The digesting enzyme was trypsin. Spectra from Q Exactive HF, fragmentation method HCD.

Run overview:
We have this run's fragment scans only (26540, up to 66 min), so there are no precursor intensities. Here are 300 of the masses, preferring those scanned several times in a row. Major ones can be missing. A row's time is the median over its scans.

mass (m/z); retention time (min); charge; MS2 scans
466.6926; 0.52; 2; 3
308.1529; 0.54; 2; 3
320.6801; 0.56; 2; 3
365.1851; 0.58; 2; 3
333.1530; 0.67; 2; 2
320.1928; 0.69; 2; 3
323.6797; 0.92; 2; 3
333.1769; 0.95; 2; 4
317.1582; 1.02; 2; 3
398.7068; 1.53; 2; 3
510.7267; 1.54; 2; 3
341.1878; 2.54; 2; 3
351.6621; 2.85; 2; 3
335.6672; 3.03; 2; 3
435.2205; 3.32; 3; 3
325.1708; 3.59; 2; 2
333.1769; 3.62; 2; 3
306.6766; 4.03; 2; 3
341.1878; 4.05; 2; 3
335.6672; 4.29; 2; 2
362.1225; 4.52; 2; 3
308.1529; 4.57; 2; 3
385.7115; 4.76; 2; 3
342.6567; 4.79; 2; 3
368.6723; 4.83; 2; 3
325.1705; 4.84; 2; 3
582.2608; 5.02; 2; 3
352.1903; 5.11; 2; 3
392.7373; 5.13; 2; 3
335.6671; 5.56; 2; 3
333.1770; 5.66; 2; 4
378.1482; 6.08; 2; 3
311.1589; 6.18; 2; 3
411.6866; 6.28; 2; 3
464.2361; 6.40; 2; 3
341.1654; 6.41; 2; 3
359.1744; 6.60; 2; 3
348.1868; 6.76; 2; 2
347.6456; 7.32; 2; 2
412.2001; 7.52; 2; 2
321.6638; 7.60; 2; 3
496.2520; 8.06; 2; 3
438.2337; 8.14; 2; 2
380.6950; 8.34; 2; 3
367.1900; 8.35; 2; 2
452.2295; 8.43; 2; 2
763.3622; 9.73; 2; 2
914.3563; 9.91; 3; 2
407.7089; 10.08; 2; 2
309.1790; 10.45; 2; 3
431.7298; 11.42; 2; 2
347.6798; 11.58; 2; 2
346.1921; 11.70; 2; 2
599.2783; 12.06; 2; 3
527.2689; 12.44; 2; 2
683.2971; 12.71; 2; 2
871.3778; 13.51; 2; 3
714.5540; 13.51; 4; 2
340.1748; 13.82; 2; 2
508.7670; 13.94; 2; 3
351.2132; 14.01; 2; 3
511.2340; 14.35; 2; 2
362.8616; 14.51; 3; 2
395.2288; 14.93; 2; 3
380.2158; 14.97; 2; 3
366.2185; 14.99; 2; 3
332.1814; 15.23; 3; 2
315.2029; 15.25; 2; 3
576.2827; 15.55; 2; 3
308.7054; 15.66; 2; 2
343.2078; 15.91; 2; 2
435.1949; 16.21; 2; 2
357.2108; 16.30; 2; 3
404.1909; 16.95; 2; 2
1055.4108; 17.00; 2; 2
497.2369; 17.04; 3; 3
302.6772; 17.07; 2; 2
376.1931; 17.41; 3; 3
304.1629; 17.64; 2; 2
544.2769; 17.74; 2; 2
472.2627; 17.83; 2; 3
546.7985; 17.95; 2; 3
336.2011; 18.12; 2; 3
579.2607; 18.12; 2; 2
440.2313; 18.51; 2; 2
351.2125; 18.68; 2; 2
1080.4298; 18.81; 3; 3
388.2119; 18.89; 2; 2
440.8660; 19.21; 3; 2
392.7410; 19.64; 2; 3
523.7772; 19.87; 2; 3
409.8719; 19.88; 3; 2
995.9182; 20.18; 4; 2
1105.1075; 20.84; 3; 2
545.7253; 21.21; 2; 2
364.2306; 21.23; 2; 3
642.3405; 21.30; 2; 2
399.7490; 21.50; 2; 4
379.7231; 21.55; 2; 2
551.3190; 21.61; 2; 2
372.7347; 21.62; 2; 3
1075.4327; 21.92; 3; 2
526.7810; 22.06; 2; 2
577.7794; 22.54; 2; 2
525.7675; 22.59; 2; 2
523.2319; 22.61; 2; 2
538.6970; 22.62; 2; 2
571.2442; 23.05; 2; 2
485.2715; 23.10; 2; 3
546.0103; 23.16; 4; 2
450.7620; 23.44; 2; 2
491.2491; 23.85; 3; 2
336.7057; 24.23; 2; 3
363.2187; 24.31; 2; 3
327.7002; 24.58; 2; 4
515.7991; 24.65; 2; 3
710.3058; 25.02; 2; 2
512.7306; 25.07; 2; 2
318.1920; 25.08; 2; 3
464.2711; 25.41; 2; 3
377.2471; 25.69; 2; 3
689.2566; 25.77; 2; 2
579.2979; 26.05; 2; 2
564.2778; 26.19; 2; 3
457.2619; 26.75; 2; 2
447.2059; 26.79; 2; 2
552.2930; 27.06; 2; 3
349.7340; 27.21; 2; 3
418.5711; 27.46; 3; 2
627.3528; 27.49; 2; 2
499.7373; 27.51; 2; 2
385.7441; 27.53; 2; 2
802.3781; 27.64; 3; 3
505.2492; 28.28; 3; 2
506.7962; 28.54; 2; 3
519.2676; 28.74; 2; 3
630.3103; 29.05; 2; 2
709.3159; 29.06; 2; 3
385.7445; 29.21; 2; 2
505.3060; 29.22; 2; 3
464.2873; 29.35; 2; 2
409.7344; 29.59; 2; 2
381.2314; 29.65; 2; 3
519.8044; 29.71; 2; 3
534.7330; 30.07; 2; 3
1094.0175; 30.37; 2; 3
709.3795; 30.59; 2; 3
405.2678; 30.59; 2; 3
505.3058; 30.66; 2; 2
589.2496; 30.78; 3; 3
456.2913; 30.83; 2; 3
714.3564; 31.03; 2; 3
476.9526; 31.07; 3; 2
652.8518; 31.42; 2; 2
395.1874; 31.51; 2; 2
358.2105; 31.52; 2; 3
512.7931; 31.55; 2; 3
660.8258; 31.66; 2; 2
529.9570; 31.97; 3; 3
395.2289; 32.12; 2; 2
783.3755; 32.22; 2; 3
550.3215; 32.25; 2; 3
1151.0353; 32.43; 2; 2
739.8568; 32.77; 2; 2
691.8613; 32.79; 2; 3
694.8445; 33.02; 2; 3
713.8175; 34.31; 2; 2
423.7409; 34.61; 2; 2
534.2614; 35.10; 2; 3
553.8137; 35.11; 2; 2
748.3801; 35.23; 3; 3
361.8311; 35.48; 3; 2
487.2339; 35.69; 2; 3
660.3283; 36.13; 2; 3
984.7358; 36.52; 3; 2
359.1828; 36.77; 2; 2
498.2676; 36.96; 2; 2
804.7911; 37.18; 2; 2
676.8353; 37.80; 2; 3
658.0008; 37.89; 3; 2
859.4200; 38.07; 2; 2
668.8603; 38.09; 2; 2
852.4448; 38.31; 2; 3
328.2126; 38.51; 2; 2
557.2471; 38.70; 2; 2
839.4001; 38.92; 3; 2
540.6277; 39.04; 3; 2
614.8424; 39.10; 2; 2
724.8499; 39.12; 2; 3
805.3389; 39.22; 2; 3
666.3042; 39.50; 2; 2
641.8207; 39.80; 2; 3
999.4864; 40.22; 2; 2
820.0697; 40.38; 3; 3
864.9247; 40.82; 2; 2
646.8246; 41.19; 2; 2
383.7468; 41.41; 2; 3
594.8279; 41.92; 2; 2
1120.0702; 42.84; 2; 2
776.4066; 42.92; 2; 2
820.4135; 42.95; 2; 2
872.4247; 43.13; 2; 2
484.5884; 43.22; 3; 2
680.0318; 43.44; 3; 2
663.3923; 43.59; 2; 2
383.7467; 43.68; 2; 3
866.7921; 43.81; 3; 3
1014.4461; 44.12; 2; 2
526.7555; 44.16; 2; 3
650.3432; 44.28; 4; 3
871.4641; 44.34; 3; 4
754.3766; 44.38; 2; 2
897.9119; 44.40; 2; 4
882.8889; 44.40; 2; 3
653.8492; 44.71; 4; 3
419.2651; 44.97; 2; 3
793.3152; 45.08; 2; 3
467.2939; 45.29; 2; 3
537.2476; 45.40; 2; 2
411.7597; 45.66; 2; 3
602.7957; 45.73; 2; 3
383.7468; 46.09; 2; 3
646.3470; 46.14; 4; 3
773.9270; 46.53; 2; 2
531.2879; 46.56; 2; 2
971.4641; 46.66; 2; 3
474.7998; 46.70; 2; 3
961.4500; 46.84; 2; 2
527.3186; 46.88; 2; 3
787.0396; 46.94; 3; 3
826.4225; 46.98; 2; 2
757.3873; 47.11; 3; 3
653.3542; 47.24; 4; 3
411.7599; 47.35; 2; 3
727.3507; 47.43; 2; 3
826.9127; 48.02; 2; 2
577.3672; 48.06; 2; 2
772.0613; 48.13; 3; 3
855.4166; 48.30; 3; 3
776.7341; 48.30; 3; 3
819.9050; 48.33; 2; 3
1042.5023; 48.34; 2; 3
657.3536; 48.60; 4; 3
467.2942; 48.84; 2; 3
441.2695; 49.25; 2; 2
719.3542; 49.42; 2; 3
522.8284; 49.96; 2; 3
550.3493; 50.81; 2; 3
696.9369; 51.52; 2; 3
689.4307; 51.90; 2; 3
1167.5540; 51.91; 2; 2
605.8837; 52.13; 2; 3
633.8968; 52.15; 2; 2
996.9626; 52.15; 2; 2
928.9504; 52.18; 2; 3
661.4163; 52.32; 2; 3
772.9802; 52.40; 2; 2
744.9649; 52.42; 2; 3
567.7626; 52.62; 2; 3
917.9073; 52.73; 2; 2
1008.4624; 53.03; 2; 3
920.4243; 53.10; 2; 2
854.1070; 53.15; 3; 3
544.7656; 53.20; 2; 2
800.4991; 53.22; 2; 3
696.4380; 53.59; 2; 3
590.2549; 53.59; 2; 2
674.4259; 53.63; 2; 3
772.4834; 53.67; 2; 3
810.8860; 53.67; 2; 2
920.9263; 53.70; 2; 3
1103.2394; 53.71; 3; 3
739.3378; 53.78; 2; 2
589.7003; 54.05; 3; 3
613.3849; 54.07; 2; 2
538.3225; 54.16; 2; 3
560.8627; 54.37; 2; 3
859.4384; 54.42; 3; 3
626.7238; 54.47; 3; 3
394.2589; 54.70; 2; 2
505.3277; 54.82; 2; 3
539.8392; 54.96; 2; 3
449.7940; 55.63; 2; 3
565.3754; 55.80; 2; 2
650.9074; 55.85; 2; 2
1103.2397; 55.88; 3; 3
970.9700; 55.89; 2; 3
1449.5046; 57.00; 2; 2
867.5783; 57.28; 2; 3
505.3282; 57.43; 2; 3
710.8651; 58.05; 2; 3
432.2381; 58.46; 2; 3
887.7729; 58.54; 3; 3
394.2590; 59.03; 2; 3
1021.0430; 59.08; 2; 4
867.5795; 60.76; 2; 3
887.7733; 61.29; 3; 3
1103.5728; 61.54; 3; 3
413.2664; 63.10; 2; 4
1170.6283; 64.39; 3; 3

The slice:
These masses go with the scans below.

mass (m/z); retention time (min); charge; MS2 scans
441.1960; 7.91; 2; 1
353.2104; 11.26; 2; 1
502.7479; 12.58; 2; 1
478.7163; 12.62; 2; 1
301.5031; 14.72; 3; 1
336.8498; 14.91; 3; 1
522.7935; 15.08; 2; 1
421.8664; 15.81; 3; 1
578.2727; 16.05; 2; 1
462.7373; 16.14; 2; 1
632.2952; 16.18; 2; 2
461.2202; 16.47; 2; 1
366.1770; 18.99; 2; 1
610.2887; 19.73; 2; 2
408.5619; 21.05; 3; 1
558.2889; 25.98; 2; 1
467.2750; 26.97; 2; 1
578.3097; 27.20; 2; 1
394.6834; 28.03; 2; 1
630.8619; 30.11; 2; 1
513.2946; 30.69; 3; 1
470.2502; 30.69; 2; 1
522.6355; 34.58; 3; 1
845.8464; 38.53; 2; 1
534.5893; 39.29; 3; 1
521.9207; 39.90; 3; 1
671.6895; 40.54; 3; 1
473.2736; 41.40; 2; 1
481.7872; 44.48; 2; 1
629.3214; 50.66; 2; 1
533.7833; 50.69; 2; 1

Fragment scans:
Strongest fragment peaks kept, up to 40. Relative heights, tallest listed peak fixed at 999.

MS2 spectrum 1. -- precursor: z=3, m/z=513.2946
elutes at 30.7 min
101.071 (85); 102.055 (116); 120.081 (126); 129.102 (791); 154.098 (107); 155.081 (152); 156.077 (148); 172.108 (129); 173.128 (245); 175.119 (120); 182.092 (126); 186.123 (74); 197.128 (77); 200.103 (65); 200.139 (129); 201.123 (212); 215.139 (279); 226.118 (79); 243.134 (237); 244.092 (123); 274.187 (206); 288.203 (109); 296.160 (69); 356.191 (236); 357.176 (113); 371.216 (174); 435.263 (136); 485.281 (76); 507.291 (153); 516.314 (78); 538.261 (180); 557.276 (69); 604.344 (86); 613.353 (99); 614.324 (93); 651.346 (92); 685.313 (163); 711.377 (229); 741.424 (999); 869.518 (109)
Marked peaks:
y1 +R: 175.119
y2 +V: 274.187
y4 +IE: 516.314
y6 +PQ: 741.424
y6^2: 371.216
y7 +K: 869.518
y7^2: 435.263
y10^2 +ENI: 613.353
b2 +QA: 200.103
y10-18^2: 604.344
b2-18: 182.092
b3-17: 296.160
b5-18: 538.261
b6-18: 651.346
a1: 101.071
a2: 172.108
prec-18^3: 507.291
internal-LE-28: 215.139
internal-PQ: 226.118
internal-LE: 243.134
internal-EN: 244.092
internal-LEN: 357.176
imm. E: 102.055
Match: QALENIKPQIEVR
Assignment confidence: 99%

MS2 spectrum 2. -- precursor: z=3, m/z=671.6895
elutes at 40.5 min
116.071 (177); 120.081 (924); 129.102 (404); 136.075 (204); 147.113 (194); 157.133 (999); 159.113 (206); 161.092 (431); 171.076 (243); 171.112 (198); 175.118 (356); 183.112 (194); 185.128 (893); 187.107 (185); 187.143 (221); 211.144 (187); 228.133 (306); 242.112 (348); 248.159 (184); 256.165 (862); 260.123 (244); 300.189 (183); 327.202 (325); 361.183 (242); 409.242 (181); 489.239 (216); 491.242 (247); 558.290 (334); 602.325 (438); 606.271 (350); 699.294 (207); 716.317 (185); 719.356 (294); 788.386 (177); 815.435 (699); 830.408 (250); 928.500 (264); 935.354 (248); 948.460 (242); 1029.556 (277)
Marked peaks:
y1 +K: 147.113
y2 +T: 248.159
y4 +NE: 491.242
y5 +D: 606.271
y6 +I: 719.356
y8 +TQ: 948.460
b2 +AI: 185.128
b3 +A: 256.165
y1-18: 129.102
y2-17^2: 116.071
a2: 157.133
internal-AGV: 228.133
internal-GVIG: 327.202
Match: AIAIAGVIGGQNTQIDNETK
Assignment confidence: 90%

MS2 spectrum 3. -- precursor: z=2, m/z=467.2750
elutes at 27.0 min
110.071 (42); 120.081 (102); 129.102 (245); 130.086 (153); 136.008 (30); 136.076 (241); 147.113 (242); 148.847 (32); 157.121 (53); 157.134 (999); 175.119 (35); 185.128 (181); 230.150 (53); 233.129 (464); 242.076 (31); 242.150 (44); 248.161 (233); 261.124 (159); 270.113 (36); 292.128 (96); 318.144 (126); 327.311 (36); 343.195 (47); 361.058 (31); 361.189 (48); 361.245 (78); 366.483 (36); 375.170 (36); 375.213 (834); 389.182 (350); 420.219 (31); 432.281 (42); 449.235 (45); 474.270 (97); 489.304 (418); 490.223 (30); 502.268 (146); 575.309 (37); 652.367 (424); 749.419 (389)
Marked peaks:
y1 +K: 147.113
y2 +T: 248.161
y3 +I: 361.245
y4 +A: 432.281
y5 +G: 489.304
y6 +Y: 652.367
y7 +P: 749.419
y7^2: 375.213
b2 +AI: 185.128
b5 +PYG: 502.268
y1-18: 129.102
y1-17: 130.086
y2-18: 230.150
a2: 157.134
a5: 474.270
internal-PY-28: 233.129
internal-GAI: 242.150
internal-PY: 261.124
internal-YGA: 292.128
internal-PYG: 318.144
internal-GAIT: 343.195
internal-PYGA: 389.182
imm. Y: 136.076
Match: AIPYGAITK
Assignment confidence: 99%

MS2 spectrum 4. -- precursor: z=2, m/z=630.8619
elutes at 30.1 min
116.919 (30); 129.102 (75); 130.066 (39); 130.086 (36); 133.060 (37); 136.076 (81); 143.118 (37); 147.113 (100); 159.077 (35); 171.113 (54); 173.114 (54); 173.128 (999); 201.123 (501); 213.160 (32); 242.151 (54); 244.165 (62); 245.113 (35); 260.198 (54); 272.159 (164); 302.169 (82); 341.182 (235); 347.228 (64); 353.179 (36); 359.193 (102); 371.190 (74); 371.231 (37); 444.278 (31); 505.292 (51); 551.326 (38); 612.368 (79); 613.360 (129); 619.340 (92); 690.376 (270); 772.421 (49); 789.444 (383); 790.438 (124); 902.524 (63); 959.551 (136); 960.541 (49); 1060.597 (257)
Marked peaks:
y1 +K: 147.113
y3 +TV: 347.228
y5 +GT: 505.292
y6 +N: 619.340
y7 +A: 690.376
y8 +V: 789.444
y9 +I: 902.524
y10 +G: 959.551
y11 +T: 1060.597
b2 +SI: 201.123
b3 +T: 302.169
b4 +G: 359.193
y1-18: 129.102
y1-17: 130.086
y8-17: 772.421
b4-18: 341.182
a2: 173.128
internal-GI-28: 143.118
internal-TG: 159.077
internal-GI: 171.113
internal-IV: 213.160
internal-ITG: 272.159
Match: SITGIVANGTTVK
Assignment confidence: 99%

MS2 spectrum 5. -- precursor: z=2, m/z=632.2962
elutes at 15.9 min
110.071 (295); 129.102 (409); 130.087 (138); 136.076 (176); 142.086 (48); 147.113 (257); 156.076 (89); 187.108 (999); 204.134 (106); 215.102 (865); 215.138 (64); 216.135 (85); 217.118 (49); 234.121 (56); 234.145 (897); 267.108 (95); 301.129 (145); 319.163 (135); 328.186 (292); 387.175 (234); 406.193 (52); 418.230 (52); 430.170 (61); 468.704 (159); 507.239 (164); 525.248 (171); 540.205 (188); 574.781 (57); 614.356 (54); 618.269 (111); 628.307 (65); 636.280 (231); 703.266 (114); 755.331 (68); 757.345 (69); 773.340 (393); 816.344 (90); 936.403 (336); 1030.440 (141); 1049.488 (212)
Marked peaks:
y1 +K: 147.113
y2 +S: 234.145
y4 +GD: 406.193
y5 +T: 507.239
y6 +E: 636.280
y7 +H: 773.340
y7^2: 387.175
y8 +Y: 936.403
y8^2: 468.704
y9 +L: 1049.488
y9^2: 525.248
y10^2 +V: 574.781
b2 +DV: 215.102
b3 +L: 328.186
b5 +YH: 628.307
b6 +E: 757.345
b9 +TGD: 1030.440
y1-18: 129.102
y1-17: 130.087
y2-18: 216.135
y2-17: 217.118
y6-18: 618.269
y7-18: 755.331
a2: 187.108
internal-HE: 267.108
internal-YH: 301.129
internal-YHE: 430.170
imm. H: 110.071
imm. Y: 136.076
Match: DVLYHETGDSK
Assignment confidence: 99%

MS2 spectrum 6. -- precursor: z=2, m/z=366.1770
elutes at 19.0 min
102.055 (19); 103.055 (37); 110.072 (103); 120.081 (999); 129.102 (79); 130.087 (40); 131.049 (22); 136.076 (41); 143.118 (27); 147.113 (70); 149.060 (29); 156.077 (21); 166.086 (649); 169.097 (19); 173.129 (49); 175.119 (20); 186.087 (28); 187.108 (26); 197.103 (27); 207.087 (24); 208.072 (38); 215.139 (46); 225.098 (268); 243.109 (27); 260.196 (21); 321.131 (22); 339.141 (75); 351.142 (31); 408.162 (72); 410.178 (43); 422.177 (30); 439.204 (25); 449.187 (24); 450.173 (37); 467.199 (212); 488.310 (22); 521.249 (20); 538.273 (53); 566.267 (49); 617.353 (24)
Marked peaks:
y1 +F: 166.086
b2 +SH: 225.098
b3 +N: 339.141
b4 +A: 410.178
b5 +G: 467.199
b6 +V: 566.267
b2-18: 207.087
b3-18: 321.131
b5-18: 449.187
b5-17: 450.173
a2: 197.103
a5: 439.204
a6: 538.273
internal-NA: 186.087
internal-NAG: 243.109
imm. H: 110.072
imm. F: 120.081
Match: SHNAGVF
Assignment confidence: 95%

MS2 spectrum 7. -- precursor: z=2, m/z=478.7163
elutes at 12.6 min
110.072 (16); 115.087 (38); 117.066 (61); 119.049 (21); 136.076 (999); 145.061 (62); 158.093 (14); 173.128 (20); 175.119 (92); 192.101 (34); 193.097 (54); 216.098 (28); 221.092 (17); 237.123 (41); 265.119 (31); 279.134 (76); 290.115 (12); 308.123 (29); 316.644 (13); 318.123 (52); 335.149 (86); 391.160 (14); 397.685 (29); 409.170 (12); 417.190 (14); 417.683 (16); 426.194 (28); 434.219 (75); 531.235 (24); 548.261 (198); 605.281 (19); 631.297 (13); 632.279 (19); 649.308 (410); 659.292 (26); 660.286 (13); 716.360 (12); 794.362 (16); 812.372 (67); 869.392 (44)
Marked peaks:
y1 +R: 175.119
y2 +C(cam): 335.149
y3 +V: 434.219
y4 +N: 548.261
y5 +T: 649.308
y6 +Y: 812.372
y7 +G: 869.392
b2 +SG: 145.061
b3 +Y: 308.123
b4 +T: 409.170
y1-17: 158.093
y2-17: 318.123
y3-17: 417.190
y4-17: 531.235
y5-18: 631.297
y5-17: 632.279
y5-17^2: 316.644
y6-18: 794.362
y6-18^2: 397.685
y7-18^2: 426.194
b3-18: 290.115
b4-18: 391.160
a2: 117.066
internal-GY-28: 193.097
internal-TN: 216.098
internal-GY: 221.092
internal-YT-28: 237.123
internal-YT: 265.119
imm. Y: 136.076
Match: SGYTNVC(cam)R
Assignment confidence: 99%

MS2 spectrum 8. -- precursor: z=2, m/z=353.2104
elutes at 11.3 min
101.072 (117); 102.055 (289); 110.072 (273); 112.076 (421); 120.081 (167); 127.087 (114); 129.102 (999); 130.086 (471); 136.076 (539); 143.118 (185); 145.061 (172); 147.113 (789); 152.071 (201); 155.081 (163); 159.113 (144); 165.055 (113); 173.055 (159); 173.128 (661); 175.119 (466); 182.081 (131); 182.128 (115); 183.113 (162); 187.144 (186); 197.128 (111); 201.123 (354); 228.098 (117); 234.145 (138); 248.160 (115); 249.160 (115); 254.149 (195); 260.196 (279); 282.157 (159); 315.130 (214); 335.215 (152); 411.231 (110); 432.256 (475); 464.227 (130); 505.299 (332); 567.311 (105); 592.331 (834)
Marked peaks:
y1 +K: 147.113
y2 +L: 260.196
y5 +GST: 505.299
y6 +S: 592.331
b2 +LS: 201.123
y1-18: 129.102
y1-17: 130.086
b2-18: 183.113
a2: 173.128
Match: LSGSTLK
Assignment confidence: 50%
Alternative assignments: ISISGTK, 25%; ISLASSK, 15%

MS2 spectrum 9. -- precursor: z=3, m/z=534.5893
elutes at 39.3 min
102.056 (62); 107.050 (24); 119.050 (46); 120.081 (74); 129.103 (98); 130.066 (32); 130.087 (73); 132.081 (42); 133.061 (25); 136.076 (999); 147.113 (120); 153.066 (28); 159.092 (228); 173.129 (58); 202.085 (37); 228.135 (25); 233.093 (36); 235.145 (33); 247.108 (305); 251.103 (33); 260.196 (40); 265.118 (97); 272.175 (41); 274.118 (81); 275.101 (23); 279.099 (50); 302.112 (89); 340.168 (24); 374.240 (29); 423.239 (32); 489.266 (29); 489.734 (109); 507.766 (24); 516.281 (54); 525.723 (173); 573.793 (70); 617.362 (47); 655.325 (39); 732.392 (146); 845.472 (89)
Marked peaks:
y1 +K: 147.113
y2 +L: 260.196
y3 +N: 374.240
y4 +D: 489.266
y5 +K: 617.362
y6 +D: 732.392
y7 +I: 845.472
y7^2: 423.239
y8^2 +W: 516.281
y9^2 +D: 573.793
y10^2 +Y: 655.325
y1-18: 129.103
y1-17: 130.087
y8-17^2: 507.766
b2-18: 275.101
a1: 102.056
a2: 265.118
internal-NL: 228.135
internal-YD-28: 251.103
internal-DW-28: 274.118
internal-YD: 279.099
internal-DW: 302.112
imm. Y: 136.076
imm. W: 159.092
Match: EYYDWIDKDNLK
Assignment confidence: 99%

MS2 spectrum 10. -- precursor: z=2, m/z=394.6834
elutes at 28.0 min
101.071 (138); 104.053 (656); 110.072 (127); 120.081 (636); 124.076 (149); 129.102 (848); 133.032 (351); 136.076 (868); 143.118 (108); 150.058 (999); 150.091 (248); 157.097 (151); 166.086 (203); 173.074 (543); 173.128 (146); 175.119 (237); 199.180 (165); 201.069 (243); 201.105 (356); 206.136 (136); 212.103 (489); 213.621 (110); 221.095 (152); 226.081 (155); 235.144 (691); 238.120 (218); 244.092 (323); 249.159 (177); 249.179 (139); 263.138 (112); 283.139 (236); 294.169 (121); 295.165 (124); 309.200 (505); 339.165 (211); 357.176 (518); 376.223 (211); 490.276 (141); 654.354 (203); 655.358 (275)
Marked peaks:
y1 +M: 150.058
y2 +A: 221.095
b2 +QD: 244.092
b3 +L: 357.176
b2-18: 226.081
b3-18: 339.165
a1: 101.071
internal-PNA: 283.139
imm. M: 104.053
Match: QDLPNAM
Assignment confidence: 90%

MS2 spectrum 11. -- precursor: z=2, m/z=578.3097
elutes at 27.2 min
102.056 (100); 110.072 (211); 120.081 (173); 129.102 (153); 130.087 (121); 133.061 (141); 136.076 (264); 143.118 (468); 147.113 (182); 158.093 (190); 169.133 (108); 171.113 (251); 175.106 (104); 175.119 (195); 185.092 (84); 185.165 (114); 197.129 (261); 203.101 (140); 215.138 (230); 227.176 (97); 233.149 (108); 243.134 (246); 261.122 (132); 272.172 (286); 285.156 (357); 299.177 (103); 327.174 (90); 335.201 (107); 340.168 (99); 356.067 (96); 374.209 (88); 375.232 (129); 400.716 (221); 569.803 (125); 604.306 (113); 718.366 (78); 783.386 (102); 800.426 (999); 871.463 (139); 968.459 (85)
Marked peaks:
y1 +R: 175.119
y3 +LS: 375.232
y5 +ND: 604.306
y7 +PV: 800.426
y7^2: 400.716
y8 +A: 871.463
b2 +GL: 171.113
b3 +N: 285.156
y1-17: 158.093
a2: 143.118
internal-PV-28: 169.133
internal-PV: 197.129
Match: GLNAPVNDLSR
Assignment confidence: 99%

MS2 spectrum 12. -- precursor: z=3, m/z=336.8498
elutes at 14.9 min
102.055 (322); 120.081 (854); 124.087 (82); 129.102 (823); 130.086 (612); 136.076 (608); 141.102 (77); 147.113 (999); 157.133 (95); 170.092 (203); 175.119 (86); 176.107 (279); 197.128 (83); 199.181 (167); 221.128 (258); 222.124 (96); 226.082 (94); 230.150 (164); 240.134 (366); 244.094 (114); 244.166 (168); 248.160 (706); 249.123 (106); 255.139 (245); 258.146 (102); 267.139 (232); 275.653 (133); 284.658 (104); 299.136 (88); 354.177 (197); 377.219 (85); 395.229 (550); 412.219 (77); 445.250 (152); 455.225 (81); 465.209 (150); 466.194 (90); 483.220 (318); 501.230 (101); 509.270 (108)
Marked peaks:
y1 +K: 147.113
y2 +T: 248.160
y3 +F: 395.229
b2 +EK: 258.146
b4 +NE: 501.230
y1-18: 129.102
y1-17: 130.086
y3-18: 377.219
b2-18: 240.134
b3-18: 354.177
b4-18: 483.220
a1: 102.055
a2: 230.150
internal-FT-28: 221.128
internal-NE-18: 226.082
internal-NE: 244.094
internal-FT: 249.123
imm. F: 120.081
Match: EKNEIFTK
Assignment confidence: 99%

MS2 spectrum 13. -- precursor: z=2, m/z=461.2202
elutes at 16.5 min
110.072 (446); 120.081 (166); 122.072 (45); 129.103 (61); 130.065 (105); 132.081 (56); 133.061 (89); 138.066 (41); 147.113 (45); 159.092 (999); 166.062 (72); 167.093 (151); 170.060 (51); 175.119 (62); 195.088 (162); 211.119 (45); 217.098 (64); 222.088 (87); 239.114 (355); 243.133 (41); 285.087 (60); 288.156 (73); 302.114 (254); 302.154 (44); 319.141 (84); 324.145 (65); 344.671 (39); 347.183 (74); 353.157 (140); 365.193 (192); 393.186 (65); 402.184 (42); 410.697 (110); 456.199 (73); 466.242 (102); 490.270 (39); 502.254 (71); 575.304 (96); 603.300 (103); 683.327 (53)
Marked peaks:
y1 +N: 133.061
y2 +W: 319.141
y3 +H: 456.199
y5 +NL: 683.327
y6^2 +H: 410.697
b2 +TH: 239.114
b3 +N: 353.157
b4 +L: 466.242
b5 +H: 603.300
b5^2: 302.154
y2-17: 302.114
y6-17^2: 402.184
a2: 211.119
a5: 575.304
internal-HW: 324.145
internal-HNL: 365.193
internal-HNLH: 502.254
imm. H: 110.072
imm. W: 159.092
Match: THNLHWN
Assignment confidence: 99%

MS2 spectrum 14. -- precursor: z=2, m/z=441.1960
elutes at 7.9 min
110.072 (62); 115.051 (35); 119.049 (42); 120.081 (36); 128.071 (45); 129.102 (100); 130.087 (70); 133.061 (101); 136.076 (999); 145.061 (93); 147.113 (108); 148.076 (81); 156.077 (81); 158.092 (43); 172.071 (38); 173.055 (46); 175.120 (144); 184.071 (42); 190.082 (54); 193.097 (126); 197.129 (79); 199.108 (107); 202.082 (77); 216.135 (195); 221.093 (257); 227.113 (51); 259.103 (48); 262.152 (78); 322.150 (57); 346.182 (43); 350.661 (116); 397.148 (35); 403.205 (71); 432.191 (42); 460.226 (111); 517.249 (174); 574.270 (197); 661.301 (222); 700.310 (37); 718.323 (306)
Marked peaks:
y1 +R: 175.120
y4 +GGG: 346.182
y5 +G: 403.205
y6 +G: 460.226
y7 +G: 517.249
y8 +G: 574.270
y9 +S: 661.301
y10 +G: 718.323
b2 +YG: 221.093
y1-17: 158.092
y9-18^2: 322.150
y10-18: 700.310
y10-18^2: 350.661
a2: 193.097
prec-18^2: 432.191
internal-GG: 115.051
internal-GS: 145.061
internal-GGG: 172.071
internal-GSG-18: 184.071
internal-GSG: 202.082
internal-GSGG: 259.103
imm. Y: 136.076
Match: YGSGGGGGGGR
Assignment confidence: 99%

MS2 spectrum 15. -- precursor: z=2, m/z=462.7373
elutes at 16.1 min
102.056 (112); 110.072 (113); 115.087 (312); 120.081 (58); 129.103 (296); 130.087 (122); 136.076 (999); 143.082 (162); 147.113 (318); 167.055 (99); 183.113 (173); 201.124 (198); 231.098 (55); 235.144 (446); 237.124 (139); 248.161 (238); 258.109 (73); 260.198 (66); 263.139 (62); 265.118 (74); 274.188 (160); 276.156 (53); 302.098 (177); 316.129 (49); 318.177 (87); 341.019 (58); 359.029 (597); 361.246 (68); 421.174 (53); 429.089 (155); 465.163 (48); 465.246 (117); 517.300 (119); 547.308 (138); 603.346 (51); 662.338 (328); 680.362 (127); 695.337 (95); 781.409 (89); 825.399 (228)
Marked peaks:
y1 +K: 147.113
y2 +T: 248.161
y3 +I: 361.246
y5 +GE: 547.308
y6 +D: 662.338
y7 +Y: 825.399
b2 +VY: 263.139
y1-18: 129.103
y1-17: 130.087
a2: 235.144
internal-DGE: 302.098
internal-YDGE: 465.163
imm. E: 102.056
imm. Y: 136.076
Match: VYDGEITK
Assignment confidence: 99%

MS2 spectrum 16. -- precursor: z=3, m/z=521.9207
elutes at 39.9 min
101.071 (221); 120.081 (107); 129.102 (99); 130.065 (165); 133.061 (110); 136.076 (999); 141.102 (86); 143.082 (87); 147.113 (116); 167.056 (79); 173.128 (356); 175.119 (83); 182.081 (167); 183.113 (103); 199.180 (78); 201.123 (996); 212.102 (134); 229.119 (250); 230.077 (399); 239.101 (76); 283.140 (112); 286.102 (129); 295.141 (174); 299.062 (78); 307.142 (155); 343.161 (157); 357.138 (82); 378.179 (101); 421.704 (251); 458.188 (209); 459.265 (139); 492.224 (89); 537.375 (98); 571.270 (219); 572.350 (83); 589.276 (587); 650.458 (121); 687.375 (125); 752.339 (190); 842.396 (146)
Marked peaks:
y1 +K: 147.113
y2 +C(cam): 307.142
y3 +A: 378.179
y4 +N: 492.224
y5 +P: 589.276
y5^2: 295.141
y6 +Y: 752.339
b2 +DI: 229.119
b4 +DN: 458.188
b5 +I: 571.270
y1-18: 129.102
a2: 201.123
internal-PN: 212.102
internal-DN: 230.077
internal-PNA: 283.140
internal-IDN: 343.161
imm. Q: 101.071
imm. Y: 136.076
Match: DIDNIIQYPNAC(cam)K
Assignment confidence: 99%

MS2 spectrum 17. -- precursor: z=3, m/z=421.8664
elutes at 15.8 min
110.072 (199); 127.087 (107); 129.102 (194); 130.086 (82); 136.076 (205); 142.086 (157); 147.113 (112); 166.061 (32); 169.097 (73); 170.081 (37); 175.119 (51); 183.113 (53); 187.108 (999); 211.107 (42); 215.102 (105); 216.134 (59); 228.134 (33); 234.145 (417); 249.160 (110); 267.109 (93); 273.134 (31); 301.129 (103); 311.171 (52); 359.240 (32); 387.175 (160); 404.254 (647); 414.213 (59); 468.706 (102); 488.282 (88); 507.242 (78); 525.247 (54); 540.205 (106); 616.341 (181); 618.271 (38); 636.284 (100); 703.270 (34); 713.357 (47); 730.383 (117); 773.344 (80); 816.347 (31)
Same neutral mass as scan 5, at another charge and at about the same time. Recurring here: scan 5's y1, y2, y5, y6, y7, y7^2, y8^2 and y9^2.
Marked peaks:
y1 +K: 147.113
y2 +S: 234.145
y5 +TGD: 507.242
y6 +E: 636.284
y7 +H: 773.344
y7^2: 387.175
y8^2 +Y: 468.706
y9^2 +L: 525.247
b2 +DV: 215.102
y1-18: 129.102
y1-17: 130.086
y2-18: 216.134
y6-18: 618.271
a2: 187.108
internal-HE: 267.109
internal-YH-28: 273.134
internal-YH: 301.129
internal-LYH: 414.213
imm. H: 110.072
imm. Y: 136.076
Match: DVLYHETGDSK
Assignment confidence: 99%

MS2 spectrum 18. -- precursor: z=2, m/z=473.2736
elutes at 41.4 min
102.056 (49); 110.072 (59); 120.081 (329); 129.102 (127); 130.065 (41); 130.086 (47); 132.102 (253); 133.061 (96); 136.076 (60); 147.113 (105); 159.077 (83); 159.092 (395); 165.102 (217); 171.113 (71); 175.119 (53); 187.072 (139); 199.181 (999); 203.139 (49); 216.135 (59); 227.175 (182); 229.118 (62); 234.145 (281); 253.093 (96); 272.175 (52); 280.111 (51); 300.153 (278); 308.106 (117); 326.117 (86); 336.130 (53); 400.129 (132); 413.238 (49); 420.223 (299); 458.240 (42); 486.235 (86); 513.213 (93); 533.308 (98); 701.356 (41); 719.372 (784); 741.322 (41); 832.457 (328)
Marked peaks:
y1 +K: 147.113
y2 +S: 234.145
y3 +W: 420.223
y4 +L: 533.308
y6 +GE: 719.372
y7 +L: 832.457
b2 +IL: 227.175
b4 +GE: 413.238
y1-18: 129.102
y1-17: 130.086
y2-18: 216.135
y6-18: 701.356
a2: 199.181
internal-GE-28: 159.077
internal-LG: 171.113
internal-GE: 187.072
internal-LGE: 300.153
internal-GELW: 486.235
imm. E: 102.056
imm. W: 159.092
Match: ILGELWSK
Assignment confidence: 99%

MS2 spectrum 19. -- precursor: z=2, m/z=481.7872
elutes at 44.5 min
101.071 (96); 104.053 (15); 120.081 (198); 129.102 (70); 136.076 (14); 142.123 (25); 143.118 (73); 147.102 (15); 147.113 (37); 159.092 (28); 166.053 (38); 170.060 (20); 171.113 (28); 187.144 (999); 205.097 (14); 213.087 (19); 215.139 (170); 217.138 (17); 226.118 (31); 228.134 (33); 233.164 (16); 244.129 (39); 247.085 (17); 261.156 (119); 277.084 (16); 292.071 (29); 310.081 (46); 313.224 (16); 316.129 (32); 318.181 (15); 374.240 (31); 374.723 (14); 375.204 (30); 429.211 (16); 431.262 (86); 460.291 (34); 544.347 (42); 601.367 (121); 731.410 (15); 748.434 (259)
Marked peaks:
y1 +K: 147.113
y2 +N: 261.156
y3 +L: 374.240
y4 +G: 431.262
y5 +L: 544.347
y6 +G: 601.367
y7 +F: 748.434
y7^2: 374.723
b2 +TL: 215.139
y1-18: 129.102
y2-17: 244.129
y7-17: 731.410
a2: 187.144
internal-GL-28: 143.118
internal-GL: 171.113
internal-FG: 205.097
internal-LN: 228.134
internal-LFG: 318.181
internal-FGLG: 375.204
imm. F: 120.081
Match: TLFGLGLNK
Assignment confidence: 99%

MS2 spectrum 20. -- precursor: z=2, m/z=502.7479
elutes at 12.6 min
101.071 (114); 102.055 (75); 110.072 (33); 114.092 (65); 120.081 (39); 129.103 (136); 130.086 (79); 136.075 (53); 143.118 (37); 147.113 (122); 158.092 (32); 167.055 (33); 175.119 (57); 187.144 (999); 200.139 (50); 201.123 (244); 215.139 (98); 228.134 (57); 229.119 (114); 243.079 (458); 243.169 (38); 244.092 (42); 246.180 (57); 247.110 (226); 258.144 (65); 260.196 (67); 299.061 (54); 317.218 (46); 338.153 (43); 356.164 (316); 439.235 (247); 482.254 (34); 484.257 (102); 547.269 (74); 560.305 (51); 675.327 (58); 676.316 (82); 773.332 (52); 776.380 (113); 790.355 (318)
Marked peaks:
y1 +K: 147.113
y2 +V: 246.180
y5 +GDE: 547.269
y6 +E: 676.316
y7 +N: 790.355
b2 +TL: 215.139
y1-18: 129.103
y1-17: 130.086
y7-17: 773.332
a2: 187.144
imm. E: 102.055
Match: TLNEGDEVK
Assignment confidence: 99%

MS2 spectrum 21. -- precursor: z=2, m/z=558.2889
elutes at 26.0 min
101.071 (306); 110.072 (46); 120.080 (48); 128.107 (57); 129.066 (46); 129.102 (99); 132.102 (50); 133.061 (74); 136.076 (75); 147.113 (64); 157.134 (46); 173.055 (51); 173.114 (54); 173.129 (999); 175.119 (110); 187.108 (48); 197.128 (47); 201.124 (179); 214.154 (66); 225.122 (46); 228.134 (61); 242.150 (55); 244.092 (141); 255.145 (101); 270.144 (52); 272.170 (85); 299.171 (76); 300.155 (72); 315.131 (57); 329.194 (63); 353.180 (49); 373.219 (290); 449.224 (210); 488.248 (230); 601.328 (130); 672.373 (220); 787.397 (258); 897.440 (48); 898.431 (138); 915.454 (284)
Marked peaks:
y1 +R: 175.119
y2 +P: 272.170
y3 +T: 373.219
y4 +D: 488.248
y5 +I: 601.328
y6 +A: 672.373
y7 +D: 787.397
y8 +Q: 915.454
b2 +SI: 201.124
y2-17: 255.145
y8-18: 897.440
y8-17: 898.431
y8-18^2: 449.224
a2: 173.129
internal-IQ-28: 214.154
internal-IQ: 242.150
internal-QD: 244.092
internal-DAI: 300.155
internal-QDA: 315.131
imm. Q: 101.071
Match: SIQDAIDTPR
Assignment confidence: 99%

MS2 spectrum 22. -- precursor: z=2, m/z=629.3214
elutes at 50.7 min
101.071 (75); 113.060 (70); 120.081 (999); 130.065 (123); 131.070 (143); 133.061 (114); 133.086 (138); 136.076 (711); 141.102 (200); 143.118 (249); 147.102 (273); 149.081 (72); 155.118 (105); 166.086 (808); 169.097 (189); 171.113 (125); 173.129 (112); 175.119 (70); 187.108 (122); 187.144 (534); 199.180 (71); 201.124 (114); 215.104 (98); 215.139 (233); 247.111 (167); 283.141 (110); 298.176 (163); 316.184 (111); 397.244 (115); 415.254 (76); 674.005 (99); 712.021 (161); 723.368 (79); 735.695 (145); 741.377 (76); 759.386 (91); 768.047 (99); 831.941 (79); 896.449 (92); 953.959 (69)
Marked peaks:
y1 +F: 166.086
b2 +TL: 215.139
b3 +T: 316.184
b4 +V: 415.254
b8: 759.386
b3-18: 298.176
b4-18: 397.244
b8-18: 741.377
a2: 187.144
internal-VA-28: 143.118
internal-VA: 171.113
internal-TV-28: 173.129
internal-TV: 201.124
imm. F: 120.081
imm. Y: 136.076
Match: TLTVADSAYGIF
Assignment confidence: 90%

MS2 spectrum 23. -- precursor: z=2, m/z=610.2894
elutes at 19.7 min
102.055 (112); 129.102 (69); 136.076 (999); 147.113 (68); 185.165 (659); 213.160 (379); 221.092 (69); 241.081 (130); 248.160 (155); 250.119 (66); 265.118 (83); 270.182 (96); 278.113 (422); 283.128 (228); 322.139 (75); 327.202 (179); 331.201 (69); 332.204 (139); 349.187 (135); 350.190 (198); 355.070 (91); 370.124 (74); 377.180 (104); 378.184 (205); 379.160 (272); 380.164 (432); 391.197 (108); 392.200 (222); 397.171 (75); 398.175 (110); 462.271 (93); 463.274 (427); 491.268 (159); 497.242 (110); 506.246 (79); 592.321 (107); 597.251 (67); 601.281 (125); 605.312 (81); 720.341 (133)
Marked peaks:
y1 +K: 147.113
y2 +T: 248.160
y4 +EE: 506.246
y5 +V: 605.312
y6 +D: 720.341
y1-18: 129.102
b2-17: 241.081
b3-17: 370.124
b5-18: 597.251
prec-18^2: 601.281
imm. E: 102.055
Match: QEELDVEETK
Assignment confidence: 90%

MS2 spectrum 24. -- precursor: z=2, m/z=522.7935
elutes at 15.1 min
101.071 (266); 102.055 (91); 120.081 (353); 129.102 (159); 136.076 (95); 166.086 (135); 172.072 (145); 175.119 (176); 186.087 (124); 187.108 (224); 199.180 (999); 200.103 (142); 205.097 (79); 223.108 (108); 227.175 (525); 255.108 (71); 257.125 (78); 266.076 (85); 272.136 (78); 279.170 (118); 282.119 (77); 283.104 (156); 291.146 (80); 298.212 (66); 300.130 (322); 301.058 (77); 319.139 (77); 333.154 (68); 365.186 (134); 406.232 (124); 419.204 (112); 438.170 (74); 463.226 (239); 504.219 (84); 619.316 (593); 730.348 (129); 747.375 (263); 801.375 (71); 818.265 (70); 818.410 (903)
Marked peaks:
y1 +R: 175.119
y4 +SSN: 463.226
y6 +GV: 619.316
y7 +Q: 747.375
y8 +A: 818.410
b2 +LI: 227.175
b3 +A: 298.212
y2-17: 272.136
y7-17: 730.348
y7-18^2: 365.186
a2: 199.180
internal-QG: 186.087
internal-VS: 187.108
internal-AQ: 200.103
internal-AQG: 257.125
imm. Q: 101.071
Match: LIAQGVSSNR
Assignment confidence: 99%

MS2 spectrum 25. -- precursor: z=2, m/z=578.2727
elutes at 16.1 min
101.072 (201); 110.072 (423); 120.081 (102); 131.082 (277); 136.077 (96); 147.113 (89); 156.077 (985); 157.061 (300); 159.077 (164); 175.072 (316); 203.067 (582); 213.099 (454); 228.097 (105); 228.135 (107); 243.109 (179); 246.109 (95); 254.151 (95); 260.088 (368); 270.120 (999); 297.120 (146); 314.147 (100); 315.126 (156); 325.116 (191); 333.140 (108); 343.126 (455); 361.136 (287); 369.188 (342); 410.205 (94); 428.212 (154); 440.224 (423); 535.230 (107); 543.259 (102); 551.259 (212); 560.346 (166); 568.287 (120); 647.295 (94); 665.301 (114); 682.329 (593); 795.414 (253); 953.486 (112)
Marked peaks:
y1 +H: 156.077
y2 +G: 213.099
y3 +G: 270.120
y4 +V: 369.188
y5 +A: 440.224
y6 +Q: 568.287
y7 +N: 682.329
y8 +I: 795.414
y10 +GT: 953.486
b2 +SD: 203.067
b3 +G: 260.088
b4 +T: 361.136
y6-17: 551.259
y7-17: 665.301
b4-18: 343.126
a2: 175.072
a4: 333.140
internal-GT-28: 131.082
internal-GT: 159.077
internal-IN: 228.135
internal-NQ: 243.109
internal-NQA: 314.147
imm. Q: 101.072
imm. H: 110.072
Match: SDGTINQAVGGH
Assignment confidence: 99%

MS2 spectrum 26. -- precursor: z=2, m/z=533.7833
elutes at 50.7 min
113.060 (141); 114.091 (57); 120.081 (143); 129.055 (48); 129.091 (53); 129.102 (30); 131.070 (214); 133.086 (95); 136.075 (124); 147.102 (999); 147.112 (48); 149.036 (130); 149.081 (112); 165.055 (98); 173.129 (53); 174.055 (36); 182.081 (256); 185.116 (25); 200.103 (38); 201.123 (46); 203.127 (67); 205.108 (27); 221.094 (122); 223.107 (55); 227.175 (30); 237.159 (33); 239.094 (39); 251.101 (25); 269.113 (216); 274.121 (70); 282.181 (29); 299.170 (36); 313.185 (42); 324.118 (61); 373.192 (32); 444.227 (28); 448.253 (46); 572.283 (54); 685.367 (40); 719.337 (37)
Marked peaks:
y1 +Y: 182.081
y2 +S: 269.113
b2 +LC(cam): 274.121
b3 +V: 373.192
b4 +A: 444.227
b5 +Q: 572.283
b6 +I: 685.367
y2-18: 251.101
internal-VAQ: 299.170
internal-AQI: 313.185
imm. Y: 136.075
Match: LC(cam)VAQILSY
Assignment confidence: 99%

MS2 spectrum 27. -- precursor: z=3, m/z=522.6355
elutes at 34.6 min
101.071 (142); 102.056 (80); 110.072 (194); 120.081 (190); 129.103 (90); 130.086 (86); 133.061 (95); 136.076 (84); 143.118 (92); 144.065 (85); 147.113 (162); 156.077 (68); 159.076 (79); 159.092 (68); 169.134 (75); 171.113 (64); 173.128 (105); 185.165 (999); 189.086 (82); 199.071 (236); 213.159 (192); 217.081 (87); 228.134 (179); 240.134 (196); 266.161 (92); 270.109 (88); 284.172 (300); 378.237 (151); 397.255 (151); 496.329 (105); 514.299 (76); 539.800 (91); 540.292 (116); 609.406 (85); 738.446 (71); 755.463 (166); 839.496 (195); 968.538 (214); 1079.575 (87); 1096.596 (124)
Marked peaks:
y1 +K: 147.113
y2 +H: 284.172
y3 +L: 397.255
y5 +IV: 609.406
y6 +E: 738.446
y7 +T: 839.496
y8 +E: 968.538
y9 +Q: 1096.596
b2 +VI: 213.159
y1-18: 129.103
y1-17: 130.086
y2-18: 266.161
y9-17: 1079.575
y9-18^2: 539.800
y9-17^2: 540.292
a2: 185.165
internal-IG-28: 143.118
internal-GT: 159.076
internal-IG: 171.113
internal-VQ: 228.134
imm. Q: 101.071
imm. E: 102.056
imm. H: 110.072
Match: VIGTVQETEIVLHK
Assignment confidence: 99%

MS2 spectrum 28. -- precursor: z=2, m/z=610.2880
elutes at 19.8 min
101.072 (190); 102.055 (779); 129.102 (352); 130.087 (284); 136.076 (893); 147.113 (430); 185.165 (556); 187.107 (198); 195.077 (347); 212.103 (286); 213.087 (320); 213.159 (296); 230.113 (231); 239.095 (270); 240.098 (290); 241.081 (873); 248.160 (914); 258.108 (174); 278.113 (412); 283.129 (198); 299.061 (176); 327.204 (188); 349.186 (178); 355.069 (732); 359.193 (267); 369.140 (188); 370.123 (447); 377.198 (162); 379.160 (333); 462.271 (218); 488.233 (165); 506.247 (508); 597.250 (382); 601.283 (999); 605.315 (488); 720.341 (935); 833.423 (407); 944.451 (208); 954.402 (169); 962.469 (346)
Same precursor as scan 23 and at about the same time. Recurring here: scan 23's y1, y2, y4, y5 and y6.
Marked peaks:
y1 +K: 147.113
y2 +T: 248.160
y3 +E: 377.198
y4 +E: 506.247
y5 +V: 605.315
y6 +D: 720.341
y7 +L: 833.423
y8 +E: 962.469
b2 +QE: 258.108
y1-18: 129.102
y1-17: 130.087
y3-18: 359.193
y4-18: 488.233
y8-18: 944.451
b2-18: 240.098
b2-17: 241.081
b3-18: 369.140
b3-17: 370.123
b5-18: 597.250
b8-18: 954.402
a1: 101.072
a2: 230.113
prec-18^2: 601.283
imm. E: 102.055
Match: QEELDVEETK
Assignment confidence: 99%

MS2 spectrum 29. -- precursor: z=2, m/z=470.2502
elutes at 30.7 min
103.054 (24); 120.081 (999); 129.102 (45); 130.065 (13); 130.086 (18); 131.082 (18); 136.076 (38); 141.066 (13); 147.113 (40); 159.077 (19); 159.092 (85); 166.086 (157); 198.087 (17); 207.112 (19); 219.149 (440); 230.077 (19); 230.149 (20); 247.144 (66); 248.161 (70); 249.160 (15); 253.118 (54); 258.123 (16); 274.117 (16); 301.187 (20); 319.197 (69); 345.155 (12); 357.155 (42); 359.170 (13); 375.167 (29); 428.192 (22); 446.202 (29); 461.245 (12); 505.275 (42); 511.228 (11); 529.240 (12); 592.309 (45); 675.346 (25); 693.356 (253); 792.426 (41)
Marked peaks:
y1 +K: 147.113
y2 +T: 248.161
y3 +A: 319.197
y4 +W: 505.275
y5 +S: 592.309
y6 +T: 693.356
y7 +V: 792.426
b2 +FV: 247.144
y1-18: 129.102
y1-17: 130.086
y2-18: 230.149
y3-18: 301.187
y6-18: 675.346
a2: 219.149
prec-18^2: 461.245
internal-WA: 258.123
internal-SW: 274.117
internal-SWA: 345.155
internal-TSW-18: 357.155
internal-WAT: 359.170
internal-TSW: 375.167
internal-TSWA: 446.202
imm. F: 120.081
imm. W: 159.092
Match: FVTSWATK
Assignment confidence: 99%

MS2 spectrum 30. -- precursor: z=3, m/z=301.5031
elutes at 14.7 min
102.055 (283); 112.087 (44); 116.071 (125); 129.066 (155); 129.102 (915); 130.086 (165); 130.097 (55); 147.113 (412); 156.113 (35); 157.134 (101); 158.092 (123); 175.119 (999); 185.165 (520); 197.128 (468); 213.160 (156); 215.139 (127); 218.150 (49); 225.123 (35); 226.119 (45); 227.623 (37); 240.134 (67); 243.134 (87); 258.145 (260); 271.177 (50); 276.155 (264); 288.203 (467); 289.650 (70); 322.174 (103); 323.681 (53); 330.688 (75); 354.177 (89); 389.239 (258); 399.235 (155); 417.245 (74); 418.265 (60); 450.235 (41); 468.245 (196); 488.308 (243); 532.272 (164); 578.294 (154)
Marked peaks:
y1 +R: 175.119
y2 +L: 288.203
y3 +E: 417.245
y4 +D: 532.272
y5^2 +K: 330.688
b2 +EI: 243.134
y1-17: 158.092
y2-17: 271.177
y3-18: 399.235
y5-17^2: 322.174
b2-18: 225.123
b4-18: 468.245
a1: 102.055
a2: 215.139
imm. R-17: 112.087
Match: EIKDELR
Assignment confidence: 99%

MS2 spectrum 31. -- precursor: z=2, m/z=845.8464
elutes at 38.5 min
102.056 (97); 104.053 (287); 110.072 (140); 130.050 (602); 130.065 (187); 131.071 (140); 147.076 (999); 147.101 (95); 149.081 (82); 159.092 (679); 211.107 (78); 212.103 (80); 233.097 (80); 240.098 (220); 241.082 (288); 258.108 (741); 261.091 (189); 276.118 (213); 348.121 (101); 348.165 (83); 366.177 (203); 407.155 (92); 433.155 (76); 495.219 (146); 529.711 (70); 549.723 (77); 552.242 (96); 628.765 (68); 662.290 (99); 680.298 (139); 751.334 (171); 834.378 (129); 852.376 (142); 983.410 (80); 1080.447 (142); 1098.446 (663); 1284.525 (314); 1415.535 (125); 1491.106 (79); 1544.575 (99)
Marked peaks:
y1 +Q: 147.076
y2 +E: 276.118
y3 +M: 407.155
b3 +EVH: 366.177
b4 +E: 495.219
b5 +G: 552.242
b6 +Q: 680.298
b7 +A: 751.334
b8 +T: 852.376
b9 +M: 983.410
b10 +D: 1098.446
b10^2: 549.723
b11 +W: 1284.525
y1-17: 130.050
y2-18: 258.108
b2-18: 211.107
b3-18: 348.165
b6-18: 662.290
b8-18: 834.378
b10-18: 1080.447
a1: 102.056
internal-TM: 233.097
internal-ME: 261.091
internal-TMD: 348.121
internal-MDW: 433.155
imm. M: 104.053
imm. H: 110.072
imm. W: 159.092
Match: EVHEGQATMDWMEQ
Assignment confidence: 99%

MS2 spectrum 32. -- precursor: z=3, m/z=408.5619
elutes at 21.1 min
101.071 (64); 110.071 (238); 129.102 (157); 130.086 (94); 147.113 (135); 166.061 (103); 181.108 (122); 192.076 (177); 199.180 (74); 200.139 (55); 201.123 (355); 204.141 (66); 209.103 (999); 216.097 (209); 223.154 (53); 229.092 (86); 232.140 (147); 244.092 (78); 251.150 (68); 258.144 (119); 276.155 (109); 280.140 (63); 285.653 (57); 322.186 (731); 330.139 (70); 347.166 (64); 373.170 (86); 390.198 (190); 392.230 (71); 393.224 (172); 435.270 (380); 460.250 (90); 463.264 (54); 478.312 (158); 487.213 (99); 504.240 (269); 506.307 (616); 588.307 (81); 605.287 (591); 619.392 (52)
Marked peaks:
y1 +K: 147.113
y2 +E: 276.155
y3 +N: 390.198
y4 +N: 504.240
y5 +T: 605.287
b2 +AH: 209.103
b3 +I: 322.186
b4 +L: 435.270
b5 +A: 506.307
b6 +I: 619.392
y1-18: 129.102
y1-17: 130.086
y2-18: 258.144
y3-17: 373.170
y4-17: 487.213
a2: 181.108
a5: 478.312
internal-TN: 216.097
internal-HI-28: 223.154
internal-NN: 229.092
internal-NE: 244.092
internal-HI: 251.150
internal-TNN: 330.139
imm. H: 110.071
Match: AHILAITNNEK
Assignment confidence: 99%

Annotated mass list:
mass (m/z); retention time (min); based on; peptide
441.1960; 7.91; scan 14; YGSGGGGGGGR
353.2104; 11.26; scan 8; LSGSTLK (uncertain)
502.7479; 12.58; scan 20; TLNEGDEVK
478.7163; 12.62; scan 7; SGYTNVC(cam)R
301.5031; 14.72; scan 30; EIKDELR
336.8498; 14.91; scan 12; EKNEIFTK
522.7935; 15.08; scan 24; LIAQGVSSNR
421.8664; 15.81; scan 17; DVLYHETGDSK
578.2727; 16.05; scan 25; SDGTINQAVGGH
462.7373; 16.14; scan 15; VYDGEITK
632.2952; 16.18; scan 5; DVLYHETGDSK
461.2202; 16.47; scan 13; THNLHWN
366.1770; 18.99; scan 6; SHNAGVF
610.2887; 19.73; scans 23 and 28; QEELDVEETK
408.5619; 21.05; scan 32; AHILAITNNEK
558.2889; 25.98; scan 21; SIQDAIDTPR
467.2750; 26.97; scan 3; AIPYGAITK
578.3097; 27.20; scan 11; GLNAPVNDLSR
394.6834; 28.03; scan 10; QDLPNAM
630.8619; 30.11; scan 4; SITGIVANGTTVK
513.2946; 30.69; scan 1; QALENIKPQIEVR
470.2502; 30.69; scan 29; FVTSWATK
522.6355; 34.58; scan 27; VIGTVQETEIVLHK
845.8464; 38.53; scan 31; EVHEGQATMDWMEQ
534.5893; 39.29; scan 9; EYYDWIDKDNLK
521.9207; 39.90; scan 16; DIDNIIQYPNAC(cam)K
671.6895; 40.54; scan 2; AIAIAGVIGGQNTQIDNETK
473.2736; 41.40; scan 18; ILGELWSK
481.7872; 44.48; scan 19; TLFGLGLNK
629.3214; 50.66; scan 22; TLTVADSAYGIF
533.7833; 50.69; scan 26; LC(cam)VAQILSY